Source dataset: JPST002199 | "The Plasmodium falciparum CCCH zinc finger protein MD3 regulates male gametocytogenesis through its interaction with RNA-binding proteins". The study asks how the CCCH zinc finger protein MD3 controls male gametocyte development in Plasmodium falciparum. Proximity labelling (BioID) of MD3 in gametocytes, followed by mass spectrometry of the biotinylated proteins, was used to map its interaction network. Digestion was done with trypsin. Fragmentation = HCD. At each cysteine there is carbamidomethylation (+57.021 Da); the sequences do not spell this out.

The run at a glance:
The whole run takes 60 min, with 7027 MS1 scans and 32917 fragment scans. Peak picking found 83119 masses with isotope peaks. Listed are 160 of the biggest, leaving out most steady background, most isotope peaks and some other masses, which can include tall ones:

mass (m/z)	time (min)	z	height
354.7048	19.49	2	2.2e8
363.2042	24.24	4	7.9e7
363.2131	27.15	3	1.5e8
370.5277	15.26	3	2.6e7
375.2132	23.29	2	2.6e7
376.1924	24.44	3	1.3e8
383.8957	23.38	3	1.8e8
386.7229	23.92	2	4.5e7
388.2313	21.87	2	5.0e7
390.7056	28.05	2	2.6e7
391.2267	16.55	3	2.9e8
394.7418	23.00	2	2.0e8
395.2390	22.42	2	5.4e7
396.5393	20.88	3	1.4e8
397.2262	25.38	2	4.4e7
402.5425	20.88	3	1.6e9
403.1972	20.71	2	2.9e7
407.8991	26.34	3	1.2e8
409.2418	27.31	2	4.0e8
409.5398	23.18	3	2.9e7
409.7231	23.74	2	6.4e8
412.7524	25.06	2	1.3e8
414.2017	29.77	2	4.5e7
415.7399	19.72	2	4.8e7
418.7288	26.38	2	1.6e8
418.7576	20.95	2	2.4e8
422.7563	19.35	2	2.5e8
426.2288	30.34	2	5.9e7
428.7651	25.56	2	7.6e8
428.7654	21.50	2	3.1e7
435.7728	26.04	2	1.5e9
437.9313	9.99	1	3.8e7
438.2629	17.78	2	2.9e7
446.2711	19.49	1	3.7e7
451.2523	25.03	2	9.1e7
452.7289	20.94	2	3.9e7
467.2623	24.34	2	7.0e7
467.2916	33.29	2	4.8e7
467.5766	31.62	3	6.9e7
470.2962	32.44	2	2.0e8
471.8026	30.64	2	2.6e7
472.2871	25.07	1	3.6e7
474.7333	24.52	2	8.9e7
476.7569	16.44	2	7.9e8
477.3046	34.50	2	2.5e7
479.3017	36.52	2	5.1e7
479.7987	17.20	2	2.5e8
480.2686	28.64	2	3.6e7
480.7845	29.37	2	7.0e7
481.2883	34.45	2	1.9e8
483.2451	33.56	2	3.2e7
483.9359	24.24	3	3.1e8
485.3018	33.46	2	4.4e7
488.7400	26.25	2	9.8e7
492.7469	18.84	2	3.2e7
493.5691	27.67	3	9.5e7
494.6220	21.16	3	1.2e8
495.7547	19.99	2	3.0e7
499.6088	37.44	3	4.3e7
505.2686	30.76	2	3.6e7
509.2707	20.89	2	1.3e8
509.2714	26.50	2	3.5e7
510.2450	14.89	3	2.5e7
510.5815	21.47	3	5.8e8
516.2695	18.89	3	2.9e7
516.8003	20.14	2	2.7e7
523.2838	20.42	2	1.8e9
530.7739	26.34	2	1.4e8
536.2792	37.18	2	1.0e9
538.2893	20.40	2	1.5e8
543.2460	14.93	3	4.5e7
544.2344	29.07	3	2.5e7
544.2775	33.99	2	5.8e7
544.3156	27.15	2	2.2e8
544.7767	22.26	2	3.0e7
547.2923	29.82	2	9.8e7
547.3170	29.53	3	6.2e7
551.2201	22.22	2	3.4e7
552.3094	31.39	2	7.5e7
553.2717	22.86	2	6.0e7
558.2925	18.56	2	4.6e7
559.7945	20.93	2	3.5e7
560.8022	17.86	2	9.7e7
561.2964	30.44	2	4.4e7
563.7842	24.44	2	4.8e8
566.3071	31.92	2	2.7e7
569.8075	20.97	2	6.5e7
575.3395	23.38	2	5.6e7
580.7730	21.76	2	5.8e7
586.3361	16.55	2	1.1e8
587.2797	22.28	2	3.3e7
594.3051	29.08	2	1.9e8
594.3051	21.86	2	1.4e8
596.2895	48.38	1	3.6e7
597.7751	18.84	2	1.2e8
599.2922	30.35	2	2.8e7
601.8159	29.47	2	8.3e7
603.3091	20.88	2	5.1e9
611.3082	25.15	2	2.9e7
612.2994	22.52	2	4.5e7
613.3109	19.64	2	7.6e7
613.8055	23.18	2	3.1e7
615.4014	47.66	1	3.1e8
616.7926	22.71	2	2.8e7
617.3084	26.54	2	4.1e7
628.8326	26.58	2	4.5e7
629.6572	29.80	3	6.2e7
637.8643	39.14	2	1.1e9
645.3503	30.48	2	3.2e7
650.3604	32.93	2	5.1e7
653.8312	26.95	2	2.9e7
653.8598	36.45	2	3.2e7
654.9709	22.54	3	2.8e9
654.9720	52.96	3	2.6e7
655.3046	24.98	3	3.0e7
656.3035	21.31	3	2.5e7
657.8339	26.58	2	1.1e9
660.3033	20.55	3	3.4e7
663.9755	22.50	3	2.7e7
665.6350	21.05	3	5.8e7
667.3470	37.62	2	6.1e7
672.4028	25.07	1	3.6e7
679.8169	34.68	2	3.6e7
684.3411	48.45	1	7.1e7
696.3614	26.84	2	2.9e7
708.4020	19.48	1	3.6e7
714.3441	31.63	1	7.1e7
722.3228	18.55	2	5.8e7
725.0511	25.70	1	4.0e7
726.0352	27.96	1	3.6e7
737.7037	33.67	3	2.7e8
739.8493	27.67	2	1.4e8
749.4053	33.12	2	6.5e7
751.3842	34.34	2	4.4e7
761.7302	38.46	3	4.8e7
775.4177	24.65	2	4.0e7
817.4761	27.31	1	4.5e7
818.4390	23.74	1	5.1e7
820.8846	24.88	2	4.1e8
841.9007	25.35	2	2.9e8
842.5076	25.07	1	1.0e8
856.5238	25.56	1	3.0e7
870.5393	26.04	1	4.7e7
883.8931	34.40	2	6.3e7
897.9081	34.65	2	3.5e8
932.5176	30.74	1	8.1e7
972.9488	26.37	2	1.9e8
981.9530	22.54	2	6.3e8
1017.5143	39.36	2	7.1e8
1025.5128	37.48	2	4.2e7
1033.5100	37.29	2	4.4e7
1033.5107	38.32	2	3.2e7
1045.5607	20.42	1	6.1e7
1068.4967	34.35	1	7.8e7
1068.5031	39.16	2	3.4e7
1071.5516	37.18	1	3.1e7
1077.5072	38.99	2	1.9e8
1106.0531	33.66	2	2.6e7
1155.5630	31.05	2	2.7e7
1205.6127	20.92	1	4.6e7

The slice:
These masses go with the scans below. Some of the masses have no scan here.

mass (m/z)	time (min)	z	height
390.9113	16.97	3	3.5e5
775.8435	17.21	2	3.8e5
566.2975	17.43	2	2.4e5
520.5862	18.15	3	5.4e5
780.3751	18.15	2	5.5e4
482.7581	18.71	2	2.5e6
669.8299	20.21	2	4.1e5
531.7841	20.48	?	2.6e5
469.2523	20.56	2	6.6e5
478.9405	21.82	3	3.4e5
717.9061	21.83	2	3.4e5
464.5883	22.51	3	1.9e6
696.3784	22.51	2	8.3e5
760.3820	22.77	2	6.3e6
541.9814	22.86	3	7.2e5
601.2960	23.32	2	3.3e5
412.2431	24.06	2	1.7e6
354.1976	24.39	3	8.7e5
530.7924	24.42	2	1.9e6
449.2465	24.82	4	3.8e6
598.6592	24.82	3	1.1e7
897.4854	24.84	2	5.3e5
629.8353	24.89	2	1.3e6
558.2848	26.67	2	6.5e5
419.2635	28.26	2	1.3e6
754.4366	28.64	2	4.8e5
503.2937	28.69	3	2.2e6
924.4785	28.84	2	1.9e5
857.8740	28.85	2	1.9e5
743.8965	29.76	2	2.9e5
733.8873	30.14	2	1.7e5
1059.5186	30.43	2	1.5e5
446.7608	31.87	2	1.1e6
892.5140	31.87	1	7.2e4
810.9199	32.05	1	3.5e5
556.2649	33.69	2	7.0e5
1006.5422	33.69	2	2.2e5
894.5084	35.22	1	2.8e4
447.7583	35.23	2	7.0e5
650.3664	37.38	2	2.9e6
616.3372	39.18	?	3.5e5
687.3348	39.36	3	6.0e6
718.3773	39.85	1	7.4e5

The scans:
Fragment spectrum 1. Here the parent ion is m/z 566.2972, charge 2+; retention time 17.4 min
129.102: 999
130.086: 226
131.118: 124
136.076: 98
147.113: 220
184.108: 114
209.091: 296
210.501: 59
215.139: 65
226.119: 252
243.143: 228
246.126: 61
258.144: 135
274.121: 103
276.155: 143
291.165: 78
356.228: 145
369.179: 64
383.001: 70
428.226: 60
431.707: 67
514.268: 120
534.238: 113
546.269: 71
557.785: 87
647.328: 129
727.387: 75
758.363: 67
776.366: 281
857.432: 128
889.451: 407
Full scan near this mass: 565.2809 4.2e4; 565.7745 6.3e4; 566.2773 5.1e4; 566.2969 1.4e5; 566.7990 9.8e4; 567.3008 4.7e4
Ranked matches:
1. NKIEIEEEK (almost certain)
Annotated peaks:
* 129.102 = y1-H2O
* 889.451 = y7
* 776.366 = y6
* 226.119 = b2-NH3
* 243.143 = b2
* 130.086 = y1-NH3
* 147.113 = y1
* 356.228 = b3
* 276.155 = y2
* 258.144 = y2-H2O
* 647.328 = y5
* 534.238 = y4
* 557.785 = p-NH3++
* 291.165 = b5-NH3++
* 727.387 = b6
* 758.363 = y6-H2O

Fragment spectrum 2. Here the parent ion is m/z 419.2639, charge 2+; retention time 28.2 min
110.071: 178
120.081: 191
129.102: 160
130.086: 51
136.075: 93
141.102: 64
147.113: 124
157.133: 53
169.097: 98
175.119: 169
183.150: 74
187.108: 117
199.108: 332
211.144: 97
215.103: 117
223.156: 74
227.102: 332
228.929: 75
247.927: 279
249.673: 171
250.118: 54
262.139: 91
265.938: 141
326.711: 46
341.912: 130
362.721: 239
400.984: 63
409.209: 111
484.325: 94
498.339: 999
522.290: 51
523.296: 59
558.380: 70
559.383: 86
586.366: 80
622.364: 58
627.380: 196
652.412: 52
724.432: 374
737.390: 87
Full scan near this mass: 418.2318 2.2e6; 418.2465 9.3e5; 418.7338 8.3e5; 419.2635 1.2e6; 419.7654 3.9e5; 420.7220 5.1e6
Ranked matches:
1. IPEPIIR (almost certain)
Annotated peaks:
* 498.339 = y4
* 724.432 = y6
* 362.721 = y6++
* 627.380 = y5
* 249.673 = y4++
* 175.119 = y1
* 211.144 = b2
* 183.150 = a2

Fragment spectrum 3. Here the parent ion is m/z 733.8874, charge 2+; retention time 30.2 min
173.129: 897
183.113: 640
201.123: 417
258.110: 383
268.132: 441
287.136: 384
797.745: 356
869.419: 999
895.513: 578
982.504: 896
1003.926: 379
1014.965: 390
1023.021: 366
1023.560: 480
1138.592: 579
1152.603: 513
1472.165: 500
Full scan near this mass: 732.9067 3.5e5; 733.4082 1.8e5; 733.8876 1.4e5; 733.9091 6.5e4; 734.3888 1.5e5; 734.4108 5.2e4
Ranked matches:
1. VTQGVINGMYSGIK (highly likely)
Annotated peaks:
* 869.419 = y8
* 173.129 = a2
* 982.504 = y9
* 183.113 = b2-H2O
* 1138.592 = y11
* 201.123 = b2
* 287.136 = TQG internal

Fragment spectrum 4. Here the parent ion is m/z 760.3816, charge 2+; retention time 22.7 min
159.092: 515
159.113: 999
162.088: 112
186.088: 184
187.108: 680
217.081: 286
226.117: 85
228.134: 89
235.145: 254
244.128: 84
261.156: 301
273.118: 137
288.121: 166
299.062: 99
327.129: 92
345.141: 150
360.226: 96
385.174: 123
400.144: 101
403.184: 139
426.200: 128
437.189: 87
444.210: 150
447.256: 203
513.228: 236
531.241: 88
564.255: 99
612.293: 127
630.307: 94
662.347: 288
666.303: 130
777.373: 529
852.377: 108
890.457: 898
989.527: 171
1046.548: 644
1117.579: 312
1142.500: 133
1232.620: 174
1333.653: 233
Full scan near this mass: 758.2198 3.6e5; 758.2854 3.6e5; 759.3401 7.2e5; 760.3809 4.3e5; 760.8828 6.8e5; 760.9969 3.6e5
Ranked matches:
1. SVTDAGVIDSQSVNK (almost certain)
Annotated peaks:
* 159.113 = a2
* 890.457 = y8
* 187.108 = b2
* 1046.548 = y10
* 777.373 = y7
* 1117.579 = y11
* 261.156 = y2
* 662.347 = y6
* 217.081 = TD internal
* 513.228 = b6-H2O
* 1333.653 = y13
* 447.256 = y4
* 1232.620 = y12
* 989.527 = y9
* 288.121 = TDA internal
* 345.141 = TDAG internal
* 444.210 = IDSQ internal
* 403.184 = b4
* 612.293 = b7-H2O
* 385.174 = b4-H2O
* 360.226 = y3
* 630.307 = b7
* 228.134 = AGV internal
* 531.241 = b6
* 244.128 = y2-NH3

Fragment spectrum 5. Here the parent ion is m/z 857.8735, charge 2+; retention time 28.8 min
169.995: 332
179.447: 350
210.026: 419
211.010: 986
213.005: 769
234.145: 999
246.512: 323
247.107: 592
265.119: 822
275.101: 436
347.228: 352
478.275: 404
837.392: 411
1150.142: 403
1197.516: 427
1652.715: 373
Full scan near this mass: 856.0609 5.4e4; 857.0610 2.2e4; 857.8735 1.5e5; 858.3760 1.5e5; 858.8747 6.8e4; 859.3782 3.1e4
Ranked matches:
1. EYENNDLNNMMISK (highly likely)
Annotated peaks:
* 234.145 = y2
* 265.119 = a2
* 275.101 = b2-H2O
* 837.392 = y7
* 478.275 = y4
* 347.228 = y3

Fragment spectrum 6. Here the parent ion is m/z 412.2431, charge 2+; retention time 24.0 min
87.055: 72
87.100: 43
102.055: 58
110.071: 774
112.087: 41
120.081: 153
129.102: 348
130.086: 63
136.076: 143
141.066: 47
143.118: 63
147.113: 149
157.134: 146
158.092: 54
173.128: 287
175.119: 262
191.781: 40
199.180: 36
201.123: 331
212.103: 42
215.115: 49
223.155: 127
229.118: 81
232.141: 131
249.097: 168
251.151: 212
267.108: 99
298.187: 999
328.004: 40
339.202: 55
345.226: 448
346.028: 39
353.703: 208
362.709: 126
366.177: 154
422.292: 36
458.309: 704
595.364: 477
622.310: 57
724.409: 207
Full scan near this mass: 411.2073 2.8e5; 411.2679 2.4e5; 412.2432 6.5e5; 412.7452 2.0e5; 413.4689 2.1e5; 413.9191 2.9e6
Ranked matches:
1. VEHLAVR (more likely than not)
Annotated peaks:
* 298.187 = y5++
* 110.071 = imm. H
* 458.309 = y4
* 595.364 = y5
* 345.226 = y3
* 201.123 = a2
* 175.119 = y1
* 251.151 = HL internal
* 353.703 = y6-H2O++
* 724.409 = y6
* 249.097 = EH-H2O internal
* 366.177 = b3
* 223.155 = HL-CO internal
* 362.709 = y6++
* 267.108 = EH internal
* 229.118 = b2
* 102.055 = imm. E
* 158.092 = y1-NH3
* 112.087 = imm. R-NH3

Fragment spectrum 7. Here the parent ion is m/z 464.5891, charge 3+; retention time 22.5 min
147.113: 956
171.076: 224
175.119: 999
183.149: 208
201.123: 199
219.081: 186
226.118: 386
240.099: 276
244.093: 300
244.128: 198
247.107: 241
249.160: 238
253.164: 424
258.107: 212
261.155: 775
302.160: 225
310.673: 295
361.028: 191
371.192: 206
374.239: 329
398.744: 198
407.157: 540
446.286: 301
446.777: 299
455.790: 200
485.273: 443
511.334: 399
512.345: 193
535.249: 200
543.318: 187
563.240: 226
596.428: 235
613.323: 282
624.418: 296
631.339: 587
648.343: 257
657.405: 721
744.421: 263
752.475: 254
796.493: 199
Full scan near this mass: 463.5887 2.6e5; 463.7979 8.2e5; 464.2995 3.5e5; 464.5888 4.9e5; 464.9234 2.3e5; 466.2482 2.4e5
Ranked matches:
1. IKNEYIEQINK (almost certain)
Annotated peaks:
* 147.113 = y1
* 261.155 = y2
* 631.339 = y5
* 407.157 = NEY internal
* 485.273 = b4
* 374.239 = y3
* 613.323 = y5-H2O
* 744.421 = y6
* 648.343 = b5
* 371.192 = IEQ internal
* 535.249 = KNEY internal
* 244.128 = y2-NH3

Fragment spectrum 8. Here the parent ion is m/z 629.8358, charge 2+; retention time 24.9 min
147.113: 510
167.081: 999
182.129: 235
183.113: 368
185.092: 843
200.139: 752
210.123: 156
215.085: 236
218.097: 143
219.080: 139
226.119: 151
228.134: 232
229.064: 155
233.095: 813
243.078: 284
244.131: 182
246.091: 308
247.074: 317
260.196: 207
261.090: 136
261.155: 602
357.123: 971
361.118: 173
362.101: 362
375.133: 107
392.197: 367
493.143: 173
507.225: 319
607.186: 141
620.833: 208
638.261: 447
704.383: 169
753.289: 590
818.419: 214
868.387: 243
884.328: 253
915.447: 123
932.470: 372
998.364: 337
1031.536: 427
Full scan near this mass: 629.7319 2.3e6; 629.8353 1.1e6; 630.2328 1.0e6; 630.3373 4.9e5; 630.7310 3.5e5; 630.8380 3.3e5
Ranked matches:
1. QVVNNSEDILK (almost certain)
Annotated peaks:
* 200.139 = a2
* 147.113 = y1
* 1031.536 = y9
* 932.470 = y8
* 868.387 = b8-H2O
* 228.134 = b2
* 818.419 = y7
* 620.833 = p-H2O++
* 260.196 = y2
* 704.383 = y6
* 210.123 = b2-H2O
* 915.447 = y8-NH3
Apparently also in the isolation window: EMNMDMDMNK/2 at m/z 629.73, with b2 261.090, y2 261.155, b3 375.133, y3 392.197, y4 507.225, y5 638.261, y6 753.289, y7 884.328

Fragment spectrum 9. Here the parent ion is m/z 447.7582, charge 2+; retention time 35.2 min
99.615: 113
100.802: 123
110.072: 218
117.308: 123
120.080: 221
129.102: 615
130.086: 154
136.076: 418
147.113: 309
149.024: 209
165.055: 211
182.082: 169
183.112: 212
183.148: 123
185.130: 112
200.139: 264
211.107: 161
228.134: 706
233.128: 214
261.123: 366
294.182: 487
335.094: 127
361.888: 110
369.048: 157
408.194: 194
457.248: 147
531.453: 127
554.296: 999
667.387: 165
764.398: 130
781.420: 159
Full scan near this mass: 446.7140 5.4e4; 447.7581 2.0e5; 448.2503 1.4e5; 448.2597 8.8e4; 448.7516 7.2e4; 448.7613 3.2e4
Ranked matches:
1. INIPYFK (almost certain)
Annotated peaks:
* 554.296 = y4
* 228.134 = b2
* 129.102 = y1-H2O
* 294.182 = y2
* 136.076 = imm. Y
* 261.123 = PY internal
* 147.113 = y1
* 200.139 = a2
* 120.080 = imm. F
* 233.128 = PY-CO internal
* 408.194 = PYF internal
* 667.387 = y5
* 211.107 = b2-NH3
* 781.420 = y6
* 130.086 = y1-NH3
* 457.248 = y3
* 764.398 = y6-NH3

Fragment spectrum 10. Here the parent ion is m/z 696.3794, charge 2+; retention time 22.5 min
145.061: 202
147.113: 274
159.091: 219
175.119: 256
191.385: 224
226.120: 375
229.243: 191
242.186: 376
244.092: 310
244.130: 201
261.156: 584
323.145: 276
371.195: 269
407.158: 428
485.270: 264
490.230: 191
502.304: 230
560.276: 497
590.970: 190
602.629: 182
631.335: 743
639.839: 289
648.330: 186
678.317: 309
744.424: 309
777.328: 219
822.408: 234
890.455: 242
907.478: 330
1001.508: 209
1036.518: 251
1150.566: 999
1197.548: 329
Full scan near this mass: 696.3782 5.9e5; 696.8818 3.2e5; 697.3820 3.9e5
The same neutral mass as scan 7, at another charge and at about the same time. Recurring here: scan 7's b4, b5, y1, y2, y5 and y6.
Ranked matches:
1. IKNEYIEQINK (almost certain)
Annotated peaks:
* 1150.566 = y9
* 631.335 = y5
* 261.156 = y2
* 407.158 = NEY internal
* 242.186 = b2
* 907.478 = y7
* 244.092 = NE internal
* 744.424 = y6
* 639.839 = y10++
* 147.113 = y1
* 485.270 = b4
* 1036.518 = y8
* 890.455 = b7
* 502.304 = y4
* 1001.508 = b8-NH3
* 244.130 = y2-NH3
* 648.330 = b5

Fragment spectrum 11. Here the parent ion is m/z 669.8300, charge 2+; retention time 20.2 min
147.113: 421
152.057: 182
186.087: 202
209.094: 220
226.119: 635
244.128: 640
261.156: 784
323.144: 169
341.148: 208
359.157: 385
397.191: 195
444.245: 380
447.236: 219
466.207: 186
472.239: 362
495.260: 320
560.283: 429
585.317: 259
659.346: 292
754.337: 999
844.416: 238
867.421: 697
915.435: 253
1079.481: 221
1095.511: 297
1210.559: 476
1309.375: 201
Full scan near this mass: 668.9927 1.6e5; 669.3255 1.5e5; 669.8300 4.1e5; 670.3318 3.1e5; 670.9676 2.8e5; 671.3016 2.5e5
Ranked matches:
1. KDDIIGSDAYNK (almost certain)
Annotated peaks:
* 754.337 = y7
* 261.156 = y2
* 867.421 = y8
* 244.128 = b2
* 226.119 = b2-H2O
* 1210.559 = y11
* 147.113 = y1
* 359.157 = b3
* 444.245 = a4
* 472.239 = b4
* 495.260 = y4
* 585.317 = b5
* 915.435 = b9
* 844.416 = b8
* 341.148 = b3-H2O

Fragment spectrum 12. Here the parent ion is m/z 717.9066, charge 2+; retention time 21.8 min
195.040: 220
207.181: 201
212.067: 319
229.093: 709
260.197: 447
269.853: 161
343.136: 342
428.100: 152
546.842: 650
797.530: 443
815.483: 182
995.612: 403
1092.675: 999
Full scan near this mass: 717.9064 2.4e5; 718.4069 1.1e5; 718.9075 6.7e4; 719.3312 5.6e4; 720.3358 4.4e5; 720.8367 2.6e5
Ranked matches:
1. NNNPPTPVNKVIK (highly likely)
Annotated peaks:
* 1092.675 = y10
* 229.093 = b2
* 546.842 = y10++
* 260.197 = y2
* 797.530 = y7
* 343.136 = b3
* 212.067 = b2-NH3

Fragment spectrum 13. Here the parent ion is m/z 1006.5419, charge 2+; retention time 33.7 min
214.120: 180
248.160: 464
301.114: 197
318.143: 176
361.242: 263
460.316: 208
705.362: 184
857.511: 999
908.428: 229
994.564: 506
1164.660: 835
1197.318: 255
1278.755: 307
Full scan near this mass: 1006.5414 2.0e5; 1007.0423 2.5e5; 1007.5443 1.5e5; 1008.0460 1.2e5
Ranked matches:
1. VNGESTFIGIHPSNVVLTK (about even)
2. VNGESTFIGIHPSNVVITK (less likely)
Annotated peaks (best match):
* 857.511 = y8
* 1164.660 = y11
* 994.564 = y9
* 248.160 = y2
* 361.242 = y3
* 460.316 = y4
* 301.114 = NGE internal
* 214.120 = b2

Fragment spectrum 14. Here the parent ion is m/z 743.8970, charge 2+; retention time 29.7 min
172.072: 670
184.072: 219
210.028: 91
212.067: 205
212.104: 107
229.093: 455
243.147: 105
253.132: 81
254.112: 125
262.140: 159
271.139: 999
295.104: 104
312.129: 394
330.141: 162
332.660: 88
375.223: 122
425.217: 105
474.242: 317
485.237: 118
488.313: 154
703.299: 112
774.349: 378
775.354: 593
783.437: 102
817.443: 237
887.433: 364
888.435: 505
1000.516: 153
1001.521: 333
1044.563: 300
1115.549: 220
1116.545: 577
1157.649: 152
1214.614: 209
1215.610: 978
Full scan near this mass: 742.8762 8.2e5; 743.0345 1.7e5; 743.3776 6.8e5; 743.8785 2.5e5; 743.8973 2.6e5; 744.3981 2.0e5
Ranked matches:
1. NNTININNTIIDK (almost certain)
Annotated peaks:
* 229.093 = b2
* 312.129 = b3-H2O
* 1044.563 = y9
* 817.443 = y7
* 212.067 = b2-NH3
* 330.141 = b3
* 262.140 = y2
* 488.313 = y4
* 1157.649 = y10
* 375.223 = y3
* 425.217 = b4-H2O
Apparently also in the isolation window: NGVVDIIANDQGNR/2 at m/z 742.88, with b2 172.072, b3 271.139, y4 474.242, b5 485.237, y7 774.349, y8 887.433, y9 1000.516, y10 1115.549, y11 1214.614

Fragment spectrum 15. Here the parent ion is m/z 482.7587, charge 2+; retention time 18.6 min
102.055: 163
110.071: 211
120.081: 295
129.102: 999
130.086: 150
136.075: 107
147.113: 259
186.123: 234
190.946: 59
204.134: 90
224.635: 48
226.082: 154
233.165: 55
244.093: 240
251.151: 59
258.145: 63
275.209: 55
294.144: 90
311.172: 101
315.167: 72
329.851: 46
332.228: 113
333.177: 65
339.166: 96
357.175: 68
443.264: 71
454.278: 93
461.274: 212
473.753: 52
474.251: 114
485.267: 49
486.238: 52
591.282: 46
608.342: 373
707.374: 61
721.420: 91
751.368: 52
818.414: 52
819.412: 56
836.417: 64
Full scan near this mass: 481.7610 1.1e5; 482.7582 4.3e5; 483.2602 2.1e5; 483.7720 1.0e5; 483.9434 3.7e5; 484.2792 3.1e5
Ranked matches: no peptide assigned

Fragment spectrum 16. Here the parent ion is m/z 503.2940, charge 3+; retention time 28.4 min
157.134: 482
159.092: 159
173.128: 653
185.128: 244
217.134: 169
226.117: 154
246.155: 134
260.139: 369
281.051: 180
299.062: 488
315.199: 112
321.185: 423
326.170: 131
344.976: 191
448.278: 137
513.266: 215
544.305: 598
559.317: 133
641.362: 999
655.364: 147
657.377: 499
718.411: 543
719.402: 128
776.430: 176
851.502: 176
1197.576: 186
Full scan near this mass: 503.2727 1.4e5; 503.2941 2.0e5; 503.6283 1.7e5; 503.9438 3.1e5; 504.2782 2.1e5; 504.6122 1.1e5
Ranked matches:
1. ALMNKVPLPPTAQK (highly likely)
Annotated peaks:
* 641.362 = y6
* 544.305 = y5
* 657.377 = b6
* 157.134 = a2
* 321.185 = y6++
* 185.128 = b2
* 851.502 = y8

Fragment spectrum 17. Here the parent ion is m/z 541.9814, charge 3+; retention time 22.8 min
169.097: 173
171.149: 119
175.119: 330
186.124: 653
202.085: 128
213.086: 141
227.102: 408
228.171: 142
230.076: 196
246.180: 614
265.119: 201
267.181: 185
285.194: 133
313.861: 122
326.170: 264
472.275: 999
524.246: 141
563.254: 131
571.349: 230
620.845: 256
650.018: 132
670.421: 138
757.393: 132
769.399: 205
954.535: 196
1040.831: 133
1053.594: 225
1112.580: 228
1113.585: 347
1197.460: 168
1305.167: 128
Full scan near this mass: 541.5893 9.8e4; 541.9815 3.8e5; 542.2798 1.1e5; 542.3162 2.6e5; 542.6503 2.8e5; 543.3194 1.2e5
Ranked matches:
1. GKVVKPDETVVPEVK (almost certain)
Annotated peaks:
* 472.275 = y4
* 186.124 = b2
* 246.180 = y2
* 227.102 = PE internal
* 326.170 = VPE internal
* 620.845 = y11++
* 571.349 = y5
* 1112.580 = y10
* 1053.594 = b10
* 954.535 = b9
* 267.181 = b3-H2O
* 169.097 = b2-NH3
* 228.171 = y2-H2O
* 213.086 = PD internal
* 670.421 = y6
* 285.194 = b3

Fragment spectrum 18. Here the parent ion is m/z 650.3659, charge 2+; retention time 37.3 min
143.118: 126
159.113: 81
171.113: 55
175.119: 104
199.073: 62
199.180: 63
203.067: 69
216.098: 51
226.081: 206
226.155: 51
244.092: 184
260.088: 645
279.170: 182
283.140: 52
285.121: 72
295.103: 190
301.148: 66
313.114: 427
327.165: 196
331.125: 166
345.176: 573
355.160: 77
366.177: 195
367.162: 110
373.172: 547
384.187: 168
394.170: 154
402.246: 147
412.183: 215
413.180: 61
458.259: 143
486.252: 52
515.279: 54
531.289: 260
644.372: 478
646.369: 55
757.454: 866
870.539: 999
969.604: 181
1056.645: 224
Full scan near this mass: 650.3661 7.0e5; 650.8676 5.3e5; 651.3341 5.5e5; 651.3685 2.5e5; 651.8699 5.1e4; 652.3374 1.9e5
Ranked matches:
1. ENSVILLENLR (almost certain)
Annotated peaks:
* 870.539 = y7
* 757.454 = y6
* 644.372 = y5
* 313.114 = b3-H2O
* 531.289 = y4
* 1056.645 = y9
* 412.183 = b4-H2O
* 226.081 = b2-H2O
* 244.092 = b2
* 969.604 = y8
* 331.125 = b3
* 402.246 = y3
* 175.119 = y1
* 301.148 = NSV internal
* 283.140 = NSV-H2O internal
* 216.098 = a2

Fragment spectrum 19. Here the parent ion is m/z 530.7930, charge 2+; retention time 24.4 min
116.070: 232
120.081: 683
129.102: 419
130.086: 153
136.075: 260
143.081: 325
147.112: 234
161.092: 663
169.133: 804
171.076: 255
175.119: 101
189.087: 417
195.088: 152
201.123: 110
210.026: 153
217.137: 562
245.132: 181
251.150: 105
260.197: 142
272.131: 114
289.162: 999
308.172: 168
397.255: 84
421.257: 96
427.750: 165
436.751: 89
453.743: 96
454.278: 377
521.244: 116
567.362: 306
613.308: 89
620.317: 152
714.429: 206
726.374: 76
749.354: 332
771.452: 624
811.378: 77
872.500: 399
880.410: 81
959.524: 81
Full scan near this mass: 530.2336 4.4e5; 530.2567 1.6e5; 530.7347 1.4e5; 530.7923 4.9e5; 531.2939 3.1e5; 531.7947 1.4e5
Ranked matches:
1. TSTGFIGHLK (almost certain)
Annotated peaks:
* 120.081 = imm. F
* 161.092 = a2
* 771.452 = y7
* 129.102 = y1-H2O
* 189.087 = b2
* 872.500 = y8
* 454.278 = y4
* 567.362 = y5
* 171.076 = b2-H2O
* 147.112 = y1
* 714.429 = y6
* 308.172 = IGH internal
* 427.750 = y8-H2O++
* 130.086 = y1-NH3
* 195.088 = GH internal
* 260.197 = y2
* 251.150 = HL internal
* 421.257 = IGHL internal
* 436.751 = y8++
* 397.255 = y3
* 959.524 = y9

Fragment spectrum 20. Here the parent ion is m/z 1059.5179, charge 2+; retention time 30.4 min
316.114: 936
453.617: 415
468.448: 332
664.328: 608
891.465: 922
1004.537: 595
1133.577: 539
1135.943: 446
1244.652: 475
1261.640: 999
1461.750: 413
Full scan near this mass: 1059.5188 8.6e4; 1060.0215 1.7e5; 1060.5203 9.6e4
Ranked matches:
1. AEDLNNSIQELNINNTSTK (highly likely)
Annotated peaks:
* 1261.640 = y11
* 316.114 = b3
* 891.465 = y8
* 664.328 = y6
* 1004.537 = y9
* 1133.577 = y10
* 1461.750 = y13

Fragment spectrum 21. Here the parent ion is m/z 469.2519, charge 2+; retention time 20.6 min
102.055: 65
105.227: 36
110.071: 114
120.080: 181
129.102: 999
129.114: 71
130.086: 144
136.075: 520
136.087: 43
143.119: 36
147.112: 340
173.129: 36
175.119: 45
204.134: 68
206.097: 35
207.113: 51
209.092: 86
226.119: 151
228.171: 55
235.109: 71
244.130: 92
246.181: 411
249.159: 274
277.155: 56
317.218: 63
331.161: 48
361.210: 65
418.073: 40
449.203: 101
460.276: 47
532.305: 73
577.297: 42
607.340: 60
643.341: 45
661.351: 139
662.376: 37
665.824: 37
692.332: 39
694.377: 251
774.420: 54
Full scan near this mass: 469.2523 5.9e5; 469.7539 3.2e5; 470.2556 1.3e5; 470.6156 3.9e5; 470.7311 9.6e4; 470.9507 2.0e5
Ranked matches:
1. DKSFVDVK (almost certain)
Annotated peaks:
* 129.102 = y1-H2O
* 246.181 = y2
* 147.112 = y1
* 694.377 = y6
* 120.080 = imm. F
* 226.119 = b2-H2O
* 130.086 = y1-NH3
* 449.203 = SFVD internal
* 244.130 = b2
* 361.210 = y3
* 607.340 = y5
* 228.171 = y2-H2O
* 331.161 = b3
* 460.276 = y4
* 577.297 = b5

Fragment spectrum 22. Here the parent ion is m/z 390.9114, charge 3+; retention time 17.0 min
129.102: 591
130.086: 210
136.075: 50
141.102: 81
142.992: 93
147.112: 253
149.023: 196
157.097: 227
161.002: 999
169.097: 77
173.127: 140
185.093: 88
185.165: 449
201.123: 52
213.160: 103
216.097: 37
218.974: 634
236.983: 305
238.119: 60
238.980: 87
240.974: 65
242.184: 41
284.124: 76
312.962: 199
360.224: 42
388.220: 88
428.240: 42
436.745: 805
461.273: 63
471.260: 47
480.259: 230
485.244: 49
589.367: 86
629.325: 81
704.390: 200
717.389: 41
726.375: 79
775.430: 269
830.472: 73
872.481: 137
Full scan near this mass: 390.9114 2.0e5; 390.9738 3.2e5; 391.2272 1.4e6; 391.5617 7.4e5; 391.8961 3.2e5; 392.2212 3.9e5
Ranked matches:
1. VLKIDKNNVK (almost certain)
Annotated peaks:
* 129.102 = y1-H2O
* 185.165 = a2
* 147.112 = y1
* 130.086 = y1-NH3
* 213.160 = b2
* 830.472 = y7
* 360.224 = y3
* 717.389 = y6
Apparently also in the isolation window: VLSPADKTNVK/3 at m/z 391.23, with y4 461.273, y5 589.367, y6 704.390, y7 775.430, y8 872.481

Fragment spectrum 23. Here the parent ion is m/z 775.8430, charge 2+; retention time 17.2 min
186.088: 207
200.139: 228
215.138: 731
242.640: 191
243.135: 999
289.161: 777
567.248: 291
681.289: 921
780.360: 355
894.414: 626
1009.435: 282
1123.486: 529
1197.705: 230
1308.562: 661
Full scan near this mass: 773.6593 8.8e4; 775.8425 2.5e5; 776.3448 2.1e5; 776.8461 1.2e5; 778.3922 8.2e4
Ranked matches:
1. IEANNDNVNYDNR (almost certain)
Annotated peaks:
* 243.135 = b2
* 681.289 = y5
* 289.161 = y2
* 215.138 = a2
* 1308.562 = y11
* 894.414 = y7
* 1123.486 = y9
* 780.360 = y6
* 567.248 = y4
* 1009.435 = y8
* 186.088 = AN internal

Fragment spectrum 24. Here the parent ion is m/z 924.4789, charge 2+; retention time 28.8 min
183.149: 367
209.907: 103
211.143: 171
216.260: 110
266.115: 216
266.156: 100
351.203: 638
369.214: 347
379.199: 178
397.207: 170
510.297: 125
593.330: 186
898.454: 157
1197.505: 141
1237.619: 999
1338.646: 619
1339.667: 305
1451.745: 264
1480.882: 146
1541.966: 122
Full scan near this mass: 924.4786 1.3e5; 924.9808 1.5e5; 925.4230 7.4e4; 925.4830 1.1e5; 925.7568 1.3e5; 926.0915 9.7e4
Ranked matches:
1. EGPIITPLEGEQAGTAHK (about even)
Annotated peaks:
* 1237.619 = y12
* 1338.646 = y13
* 183.149 = PI-CO internal
* 369.214 = a4
* 1451.745 = y14
* 266.115 = b3-H2O
* 593.330 = b6-H2O
* 379.199 = b4-H2O
* 211.143 = PI internal
* 397.207 = b4
* 898.454 = y9
* 510.297 = b5

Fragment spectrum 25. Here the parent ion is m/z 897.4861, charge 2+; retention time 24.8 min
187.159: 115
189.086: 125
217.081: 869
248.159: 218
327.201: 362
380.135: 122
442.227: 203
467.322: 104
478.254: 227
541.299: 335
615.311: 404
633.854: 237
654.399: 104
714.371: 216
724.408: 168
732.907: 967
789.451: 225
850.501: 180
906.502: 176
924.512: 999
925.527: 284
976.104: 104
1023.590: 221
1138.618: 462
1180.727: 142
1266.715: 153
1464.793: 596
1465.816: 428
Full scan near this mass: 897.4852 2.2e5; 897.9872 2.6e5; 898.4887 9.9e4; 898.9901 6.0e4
Ranked matches:
1. SEIPTKDVPIVHTETK (almost certain)
Annotated peaks:
* 924.512 = y8
* 732.907 = y13++
* 217.081 = b2
* 1464.793 = y13
* 1138.618 = y10
* 615.311 = y5
* 327.201 = PTK internal
* 541.299 = PTKDV internal
* 633.854 = y11++
* 478.254 = y4
* 789.451 = y14++
* 1023.590 = y9
* 248.159 = y2
* 714.371 = y6
* 442.227 = PTKD internal
* 906.502 = y8-H2O
* 1266.715 = y11
* 189.086 = a2

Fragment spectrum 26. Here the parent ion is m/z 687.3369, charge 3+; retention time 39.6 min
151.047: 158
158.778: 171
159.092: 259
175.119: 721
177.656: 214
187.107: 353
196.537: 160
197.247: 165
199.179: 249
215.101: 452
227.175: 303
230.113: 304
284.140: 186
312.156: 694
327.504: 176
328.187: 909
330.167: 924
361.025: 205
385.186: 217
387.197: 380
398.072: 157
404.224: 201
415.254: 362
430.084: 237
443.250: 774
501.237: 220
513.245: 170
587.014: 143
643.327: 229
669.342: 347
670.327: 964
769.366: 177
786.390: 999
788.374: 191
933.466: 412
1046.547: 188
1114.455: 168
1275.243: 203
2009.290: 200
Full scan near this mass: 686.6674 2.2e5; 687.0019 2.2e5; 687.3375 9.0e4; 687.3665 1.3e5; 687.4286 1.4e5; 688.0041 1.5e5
Ranked matches: no peptide assigned

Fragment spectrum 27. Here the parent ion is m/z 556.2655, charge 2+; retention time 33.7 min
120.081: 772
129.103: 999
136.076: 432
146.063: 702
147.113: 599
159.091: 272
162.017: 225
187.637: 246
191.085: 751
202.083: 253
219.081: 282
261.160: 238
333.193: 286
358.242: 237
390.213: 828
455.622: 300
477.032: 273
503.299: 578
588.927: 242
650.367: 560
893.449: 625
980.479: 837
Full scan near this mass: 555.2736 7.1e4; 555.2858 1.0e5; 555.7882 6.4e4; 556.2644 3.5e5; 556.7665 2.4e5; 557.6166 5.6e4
Ranked matches:
1. MSNEFLGWK (almost certain)
Annotated peaks:
* 129.103 = y1-H2O
* 980.479 = y8
* 390.213 = y3
* 120.081 = imm. F
* 191.085 = a2
* 893.449 = y7
* 147.113 = y1
* 503.299 = y4
* 650.367 = y5
* 333.193 = y2
* 219.081 = b2
* 159.091 = imm. W
* 202.083 = SN internal
* 261.160 = FL internal

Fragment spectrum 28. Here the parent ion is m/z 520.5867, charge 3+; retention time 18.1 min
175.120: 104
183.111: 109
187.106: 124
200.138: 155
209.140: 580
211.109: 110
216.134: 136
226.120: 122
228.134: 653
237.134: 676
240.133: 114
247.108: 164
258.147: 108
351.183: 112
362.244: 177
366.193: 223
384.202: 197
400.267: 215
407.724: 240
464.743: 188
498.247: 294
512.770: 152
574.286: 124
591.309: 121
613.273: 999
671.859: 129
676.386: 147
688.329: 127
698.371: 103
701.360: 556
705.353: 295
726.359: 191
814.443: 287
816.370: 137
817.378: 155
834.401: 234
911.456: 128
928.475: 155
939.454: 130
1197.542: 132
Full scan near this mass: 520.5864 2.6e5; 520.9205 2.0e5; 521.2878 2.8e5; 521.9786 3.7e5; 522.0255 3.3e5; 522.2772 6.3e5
Ranked matches:
1. HVFNDLENNDSKK (almost certain)
Annotated peaks:
* 613.273 = b5
* 237.134 = b2
* 209.140 = a2
* 705.353 = y6
* 498.247 = b4
* 834.401 = y7
* 366.193 = b3-H2O
* 384.202 = b3
* 726.359 = b6
* 362.244 = y3
* 817.378 = y7-NH3
* 216.134 = SK internal
* 688.329 = y6-NH3
* 574.286 = y5-NH3
* 591.309 = y5

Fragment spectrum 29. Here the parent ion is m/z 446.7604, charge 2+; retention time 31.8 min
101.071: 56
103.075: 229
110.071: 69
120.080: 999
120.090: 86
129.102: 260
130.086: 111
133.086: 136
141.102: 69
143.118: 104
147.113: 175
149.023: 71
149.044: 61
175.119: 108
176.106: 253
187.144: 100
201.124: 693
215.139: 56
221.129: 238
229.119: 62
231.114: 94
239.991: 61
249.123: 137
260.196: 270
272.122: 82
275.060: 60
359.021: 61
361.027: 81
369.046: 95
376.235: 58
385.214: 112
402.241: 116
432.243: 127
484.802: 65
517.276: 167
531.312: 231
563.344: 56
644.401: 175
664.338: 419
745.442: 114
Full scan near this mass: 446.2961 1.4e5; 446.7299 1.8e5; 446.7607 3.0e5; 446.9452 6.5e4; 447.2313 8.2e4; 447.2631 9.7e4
Ranked matches:
1. FTIVGDIK (almost certain)
Annotated peaks:
* 120.080 = imm. F
* 201.124 = DI-CO internal
* 260.196 = y2
* 129.102 = y1-H2O
* 221.129 = a2
* 531.312 = y5
* 644.401 = y6
* 147.113 = y1
* 249.123 = b2
* 432.243 = y4
* 745.442 = y7
* 130.086 = y1-NH3
* 187.144 = TI-CO internal
* 231.114 = b2-H2O
* 272.122 = VGD internal
* 229.119 = DI internal
* 215.139 = TI internal

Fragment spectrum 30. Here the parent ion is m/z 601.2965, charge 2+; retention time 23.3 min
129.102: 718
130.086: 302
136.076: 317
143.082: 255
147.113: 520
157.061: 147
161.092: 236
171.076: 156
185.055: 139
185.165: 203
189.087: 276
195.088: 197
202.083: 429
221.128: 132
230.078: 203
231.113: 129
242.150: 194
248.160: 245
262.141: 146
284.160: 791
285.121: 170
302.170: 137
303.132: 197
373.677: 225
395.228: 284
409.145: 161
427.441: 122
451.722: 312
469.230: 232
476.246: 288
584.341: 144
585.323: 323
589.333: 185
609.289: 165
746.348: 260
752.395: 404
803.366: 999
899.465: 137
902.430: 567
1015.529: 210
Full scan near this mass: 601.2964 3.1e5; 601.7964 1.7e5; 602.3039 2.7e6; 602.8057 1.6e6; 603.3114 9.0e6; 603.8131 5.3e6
Ranked matches:
1. SNTFYINNTK (almost certain)
Annotated peaks:
* 129.102 = y1-H2O
* 147.113 = y1
* 202.083 = b2
* 752.395 = y6
* 136.076 = imm. Y
* 130.086 = y1-NH3
* 476.246 = y4
* 248.160 = y2
* 303.132 = b3
* 589.333 = y5
* 285.121 = b3-H2O
* 185.055 = b2-NH3
* 899.465 = y7

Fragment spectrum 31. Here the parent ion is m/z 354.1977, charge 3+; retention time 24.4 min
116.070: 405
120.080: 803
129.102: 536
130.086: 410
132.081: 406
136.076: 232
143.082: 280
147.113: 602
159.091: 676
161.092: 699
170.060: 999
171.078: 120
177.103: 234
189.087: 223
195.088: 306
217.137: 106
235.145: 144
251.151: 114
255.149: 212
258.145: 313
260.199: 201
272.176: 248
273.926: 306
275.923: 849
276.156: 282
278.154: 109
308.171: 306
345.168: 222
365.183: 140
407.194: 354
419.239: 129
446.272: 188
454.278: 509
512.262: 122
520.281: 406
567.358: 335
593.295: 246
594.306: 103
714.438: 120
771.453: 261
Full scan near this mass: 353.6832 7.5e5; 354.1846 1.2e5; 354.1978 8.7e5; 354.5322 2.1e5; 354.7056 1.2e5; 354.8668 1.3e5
Same neutral mass as scan 19, at another charge and at about the same time. Shared peaks include scan 19's b2, y1, y2, y4, y5, y6 and y7.
Ranked matches:
1. TSTGFIGHLK (almost certain)
Annotated peaks:
* 120.080 = imm. F
* 161.092 = a2
* 147.113 = y1
* 129.102 = y1-H2O
* 454.278 = y4
* 130.086 = y1-NH3
* 567.358 = y5
* 308.171 = IGH internal
* 771.453 = y7
* 189.087 = b2
* 260.199 = y2
* 171.078 = b2-H2O
* 714.438 = y6

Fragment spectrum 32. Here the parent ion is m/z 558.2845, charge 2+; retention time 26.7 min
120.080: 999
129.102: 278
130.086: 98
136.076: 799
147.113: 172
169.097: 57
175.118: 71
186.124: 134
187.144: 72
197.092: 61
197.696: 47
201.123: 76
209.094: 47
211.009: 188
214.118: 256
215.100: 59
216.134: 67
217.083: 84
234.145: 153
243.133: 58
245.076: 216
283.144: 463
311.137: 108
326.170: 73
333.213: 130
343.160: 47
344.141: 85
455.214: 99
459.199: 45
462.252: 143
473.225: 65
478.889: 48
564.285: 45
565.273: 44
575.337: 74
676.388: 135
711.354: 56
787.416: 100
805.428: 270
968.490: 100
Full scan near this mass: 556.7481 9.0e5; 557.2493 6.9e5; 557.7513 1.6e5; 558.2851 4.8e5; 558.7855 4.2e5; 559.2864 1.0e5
Ranked matches:
1. FYETIEVSK (almost certain)
Annotated peaks:
* 120.080 = imm. F
* 136.076 = imm. Y
* 283.144 = a2
* 129.102 = y1-H2O
* 805.428 = y7
* 147.113 = y1
* 234.145 = y2
* 462.252 = y4
* 676.388 = y6
* 333.213 = y3
* 311.137 = b2
* 787.416 = y7-H2O
* 968.490 = y8
* 130.086 = y1-NH3
* 575.337 = y5
* 216.134 = y2-H2O
* 473.225 = ETIE internal
* 243.133 = IE internal

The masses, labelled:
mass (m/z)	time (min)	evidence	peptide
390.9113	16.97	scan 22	VLKIDKNNVK
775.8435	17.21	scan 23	IEANNDNVNYDNR
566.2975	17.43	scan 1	NKIEIEEEK
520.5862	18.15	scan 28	HVFNDLENNDSKK
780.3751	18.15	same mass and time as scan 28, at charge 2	HVFNDLENNDSKK
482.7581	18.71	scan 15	unknown
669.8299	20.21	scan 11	KDDIIGSDAYNK
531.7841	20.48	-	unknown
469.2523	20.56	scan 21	DKSFVDVK
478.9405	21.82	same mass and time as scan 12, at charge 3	NNNPPTPVNKVIK
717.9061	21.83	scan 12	NNNPPTPVNKVIK
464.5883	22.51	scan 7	IKNEYIEQINK
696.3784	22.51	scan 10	IKNEYIEQINK
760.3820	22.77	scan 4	SVTDAGVIDSQSVNK
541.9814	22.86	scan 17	GKVVKPDETVVPEVK
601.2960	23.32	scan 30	SNTFYINNTK
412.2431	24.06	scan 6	VEHLAVR (uncertain)
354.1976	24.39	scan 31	TSTGFIGHLK
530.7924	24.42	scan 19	TSTGFIGHLK
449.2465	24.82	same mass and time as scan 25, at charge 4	SEIPTKDVPIVHTETK
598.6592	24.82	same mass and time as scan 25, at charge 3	SEIPTKDVPIVHTETK
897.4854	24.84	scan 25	SEIPTKDVPIVHTETK
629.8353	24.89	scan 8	QVVNNSEDILK
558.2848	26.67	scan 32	FYETIEVSK
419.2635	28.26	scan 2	IPEPIIR
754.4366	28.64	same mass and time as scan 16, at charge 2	ALMNKVPLPPTAQK
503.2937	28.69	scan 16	ALMNKVPLPPTAQK
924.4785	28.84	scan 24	EGPIITPLEGEQAGTAHK (uncertain)
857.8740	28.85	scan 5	EYENNDLNNMMISK
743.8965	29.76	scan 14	NNTININNTIIDK
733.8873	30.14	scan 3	VTQGVINGMYSGIK
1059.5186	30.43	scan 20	AEDLNNSIQELNINNTSTK
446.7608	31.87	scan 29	FTIVGDIK
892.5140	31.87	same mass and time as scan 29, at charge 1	FTIVGDIK
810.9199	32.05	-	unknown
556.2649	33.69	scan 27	MSNEFLGWK
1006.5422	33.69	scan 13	VNGESTFIGIHPSNVVLTK (I or L uncertain)
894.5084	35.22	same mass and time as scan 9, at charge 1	INIPYFK
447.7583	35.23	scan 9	INIPYFK
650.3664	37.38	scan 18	ENSVILLENLR
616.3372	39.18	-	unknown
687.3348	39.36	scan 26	unknown
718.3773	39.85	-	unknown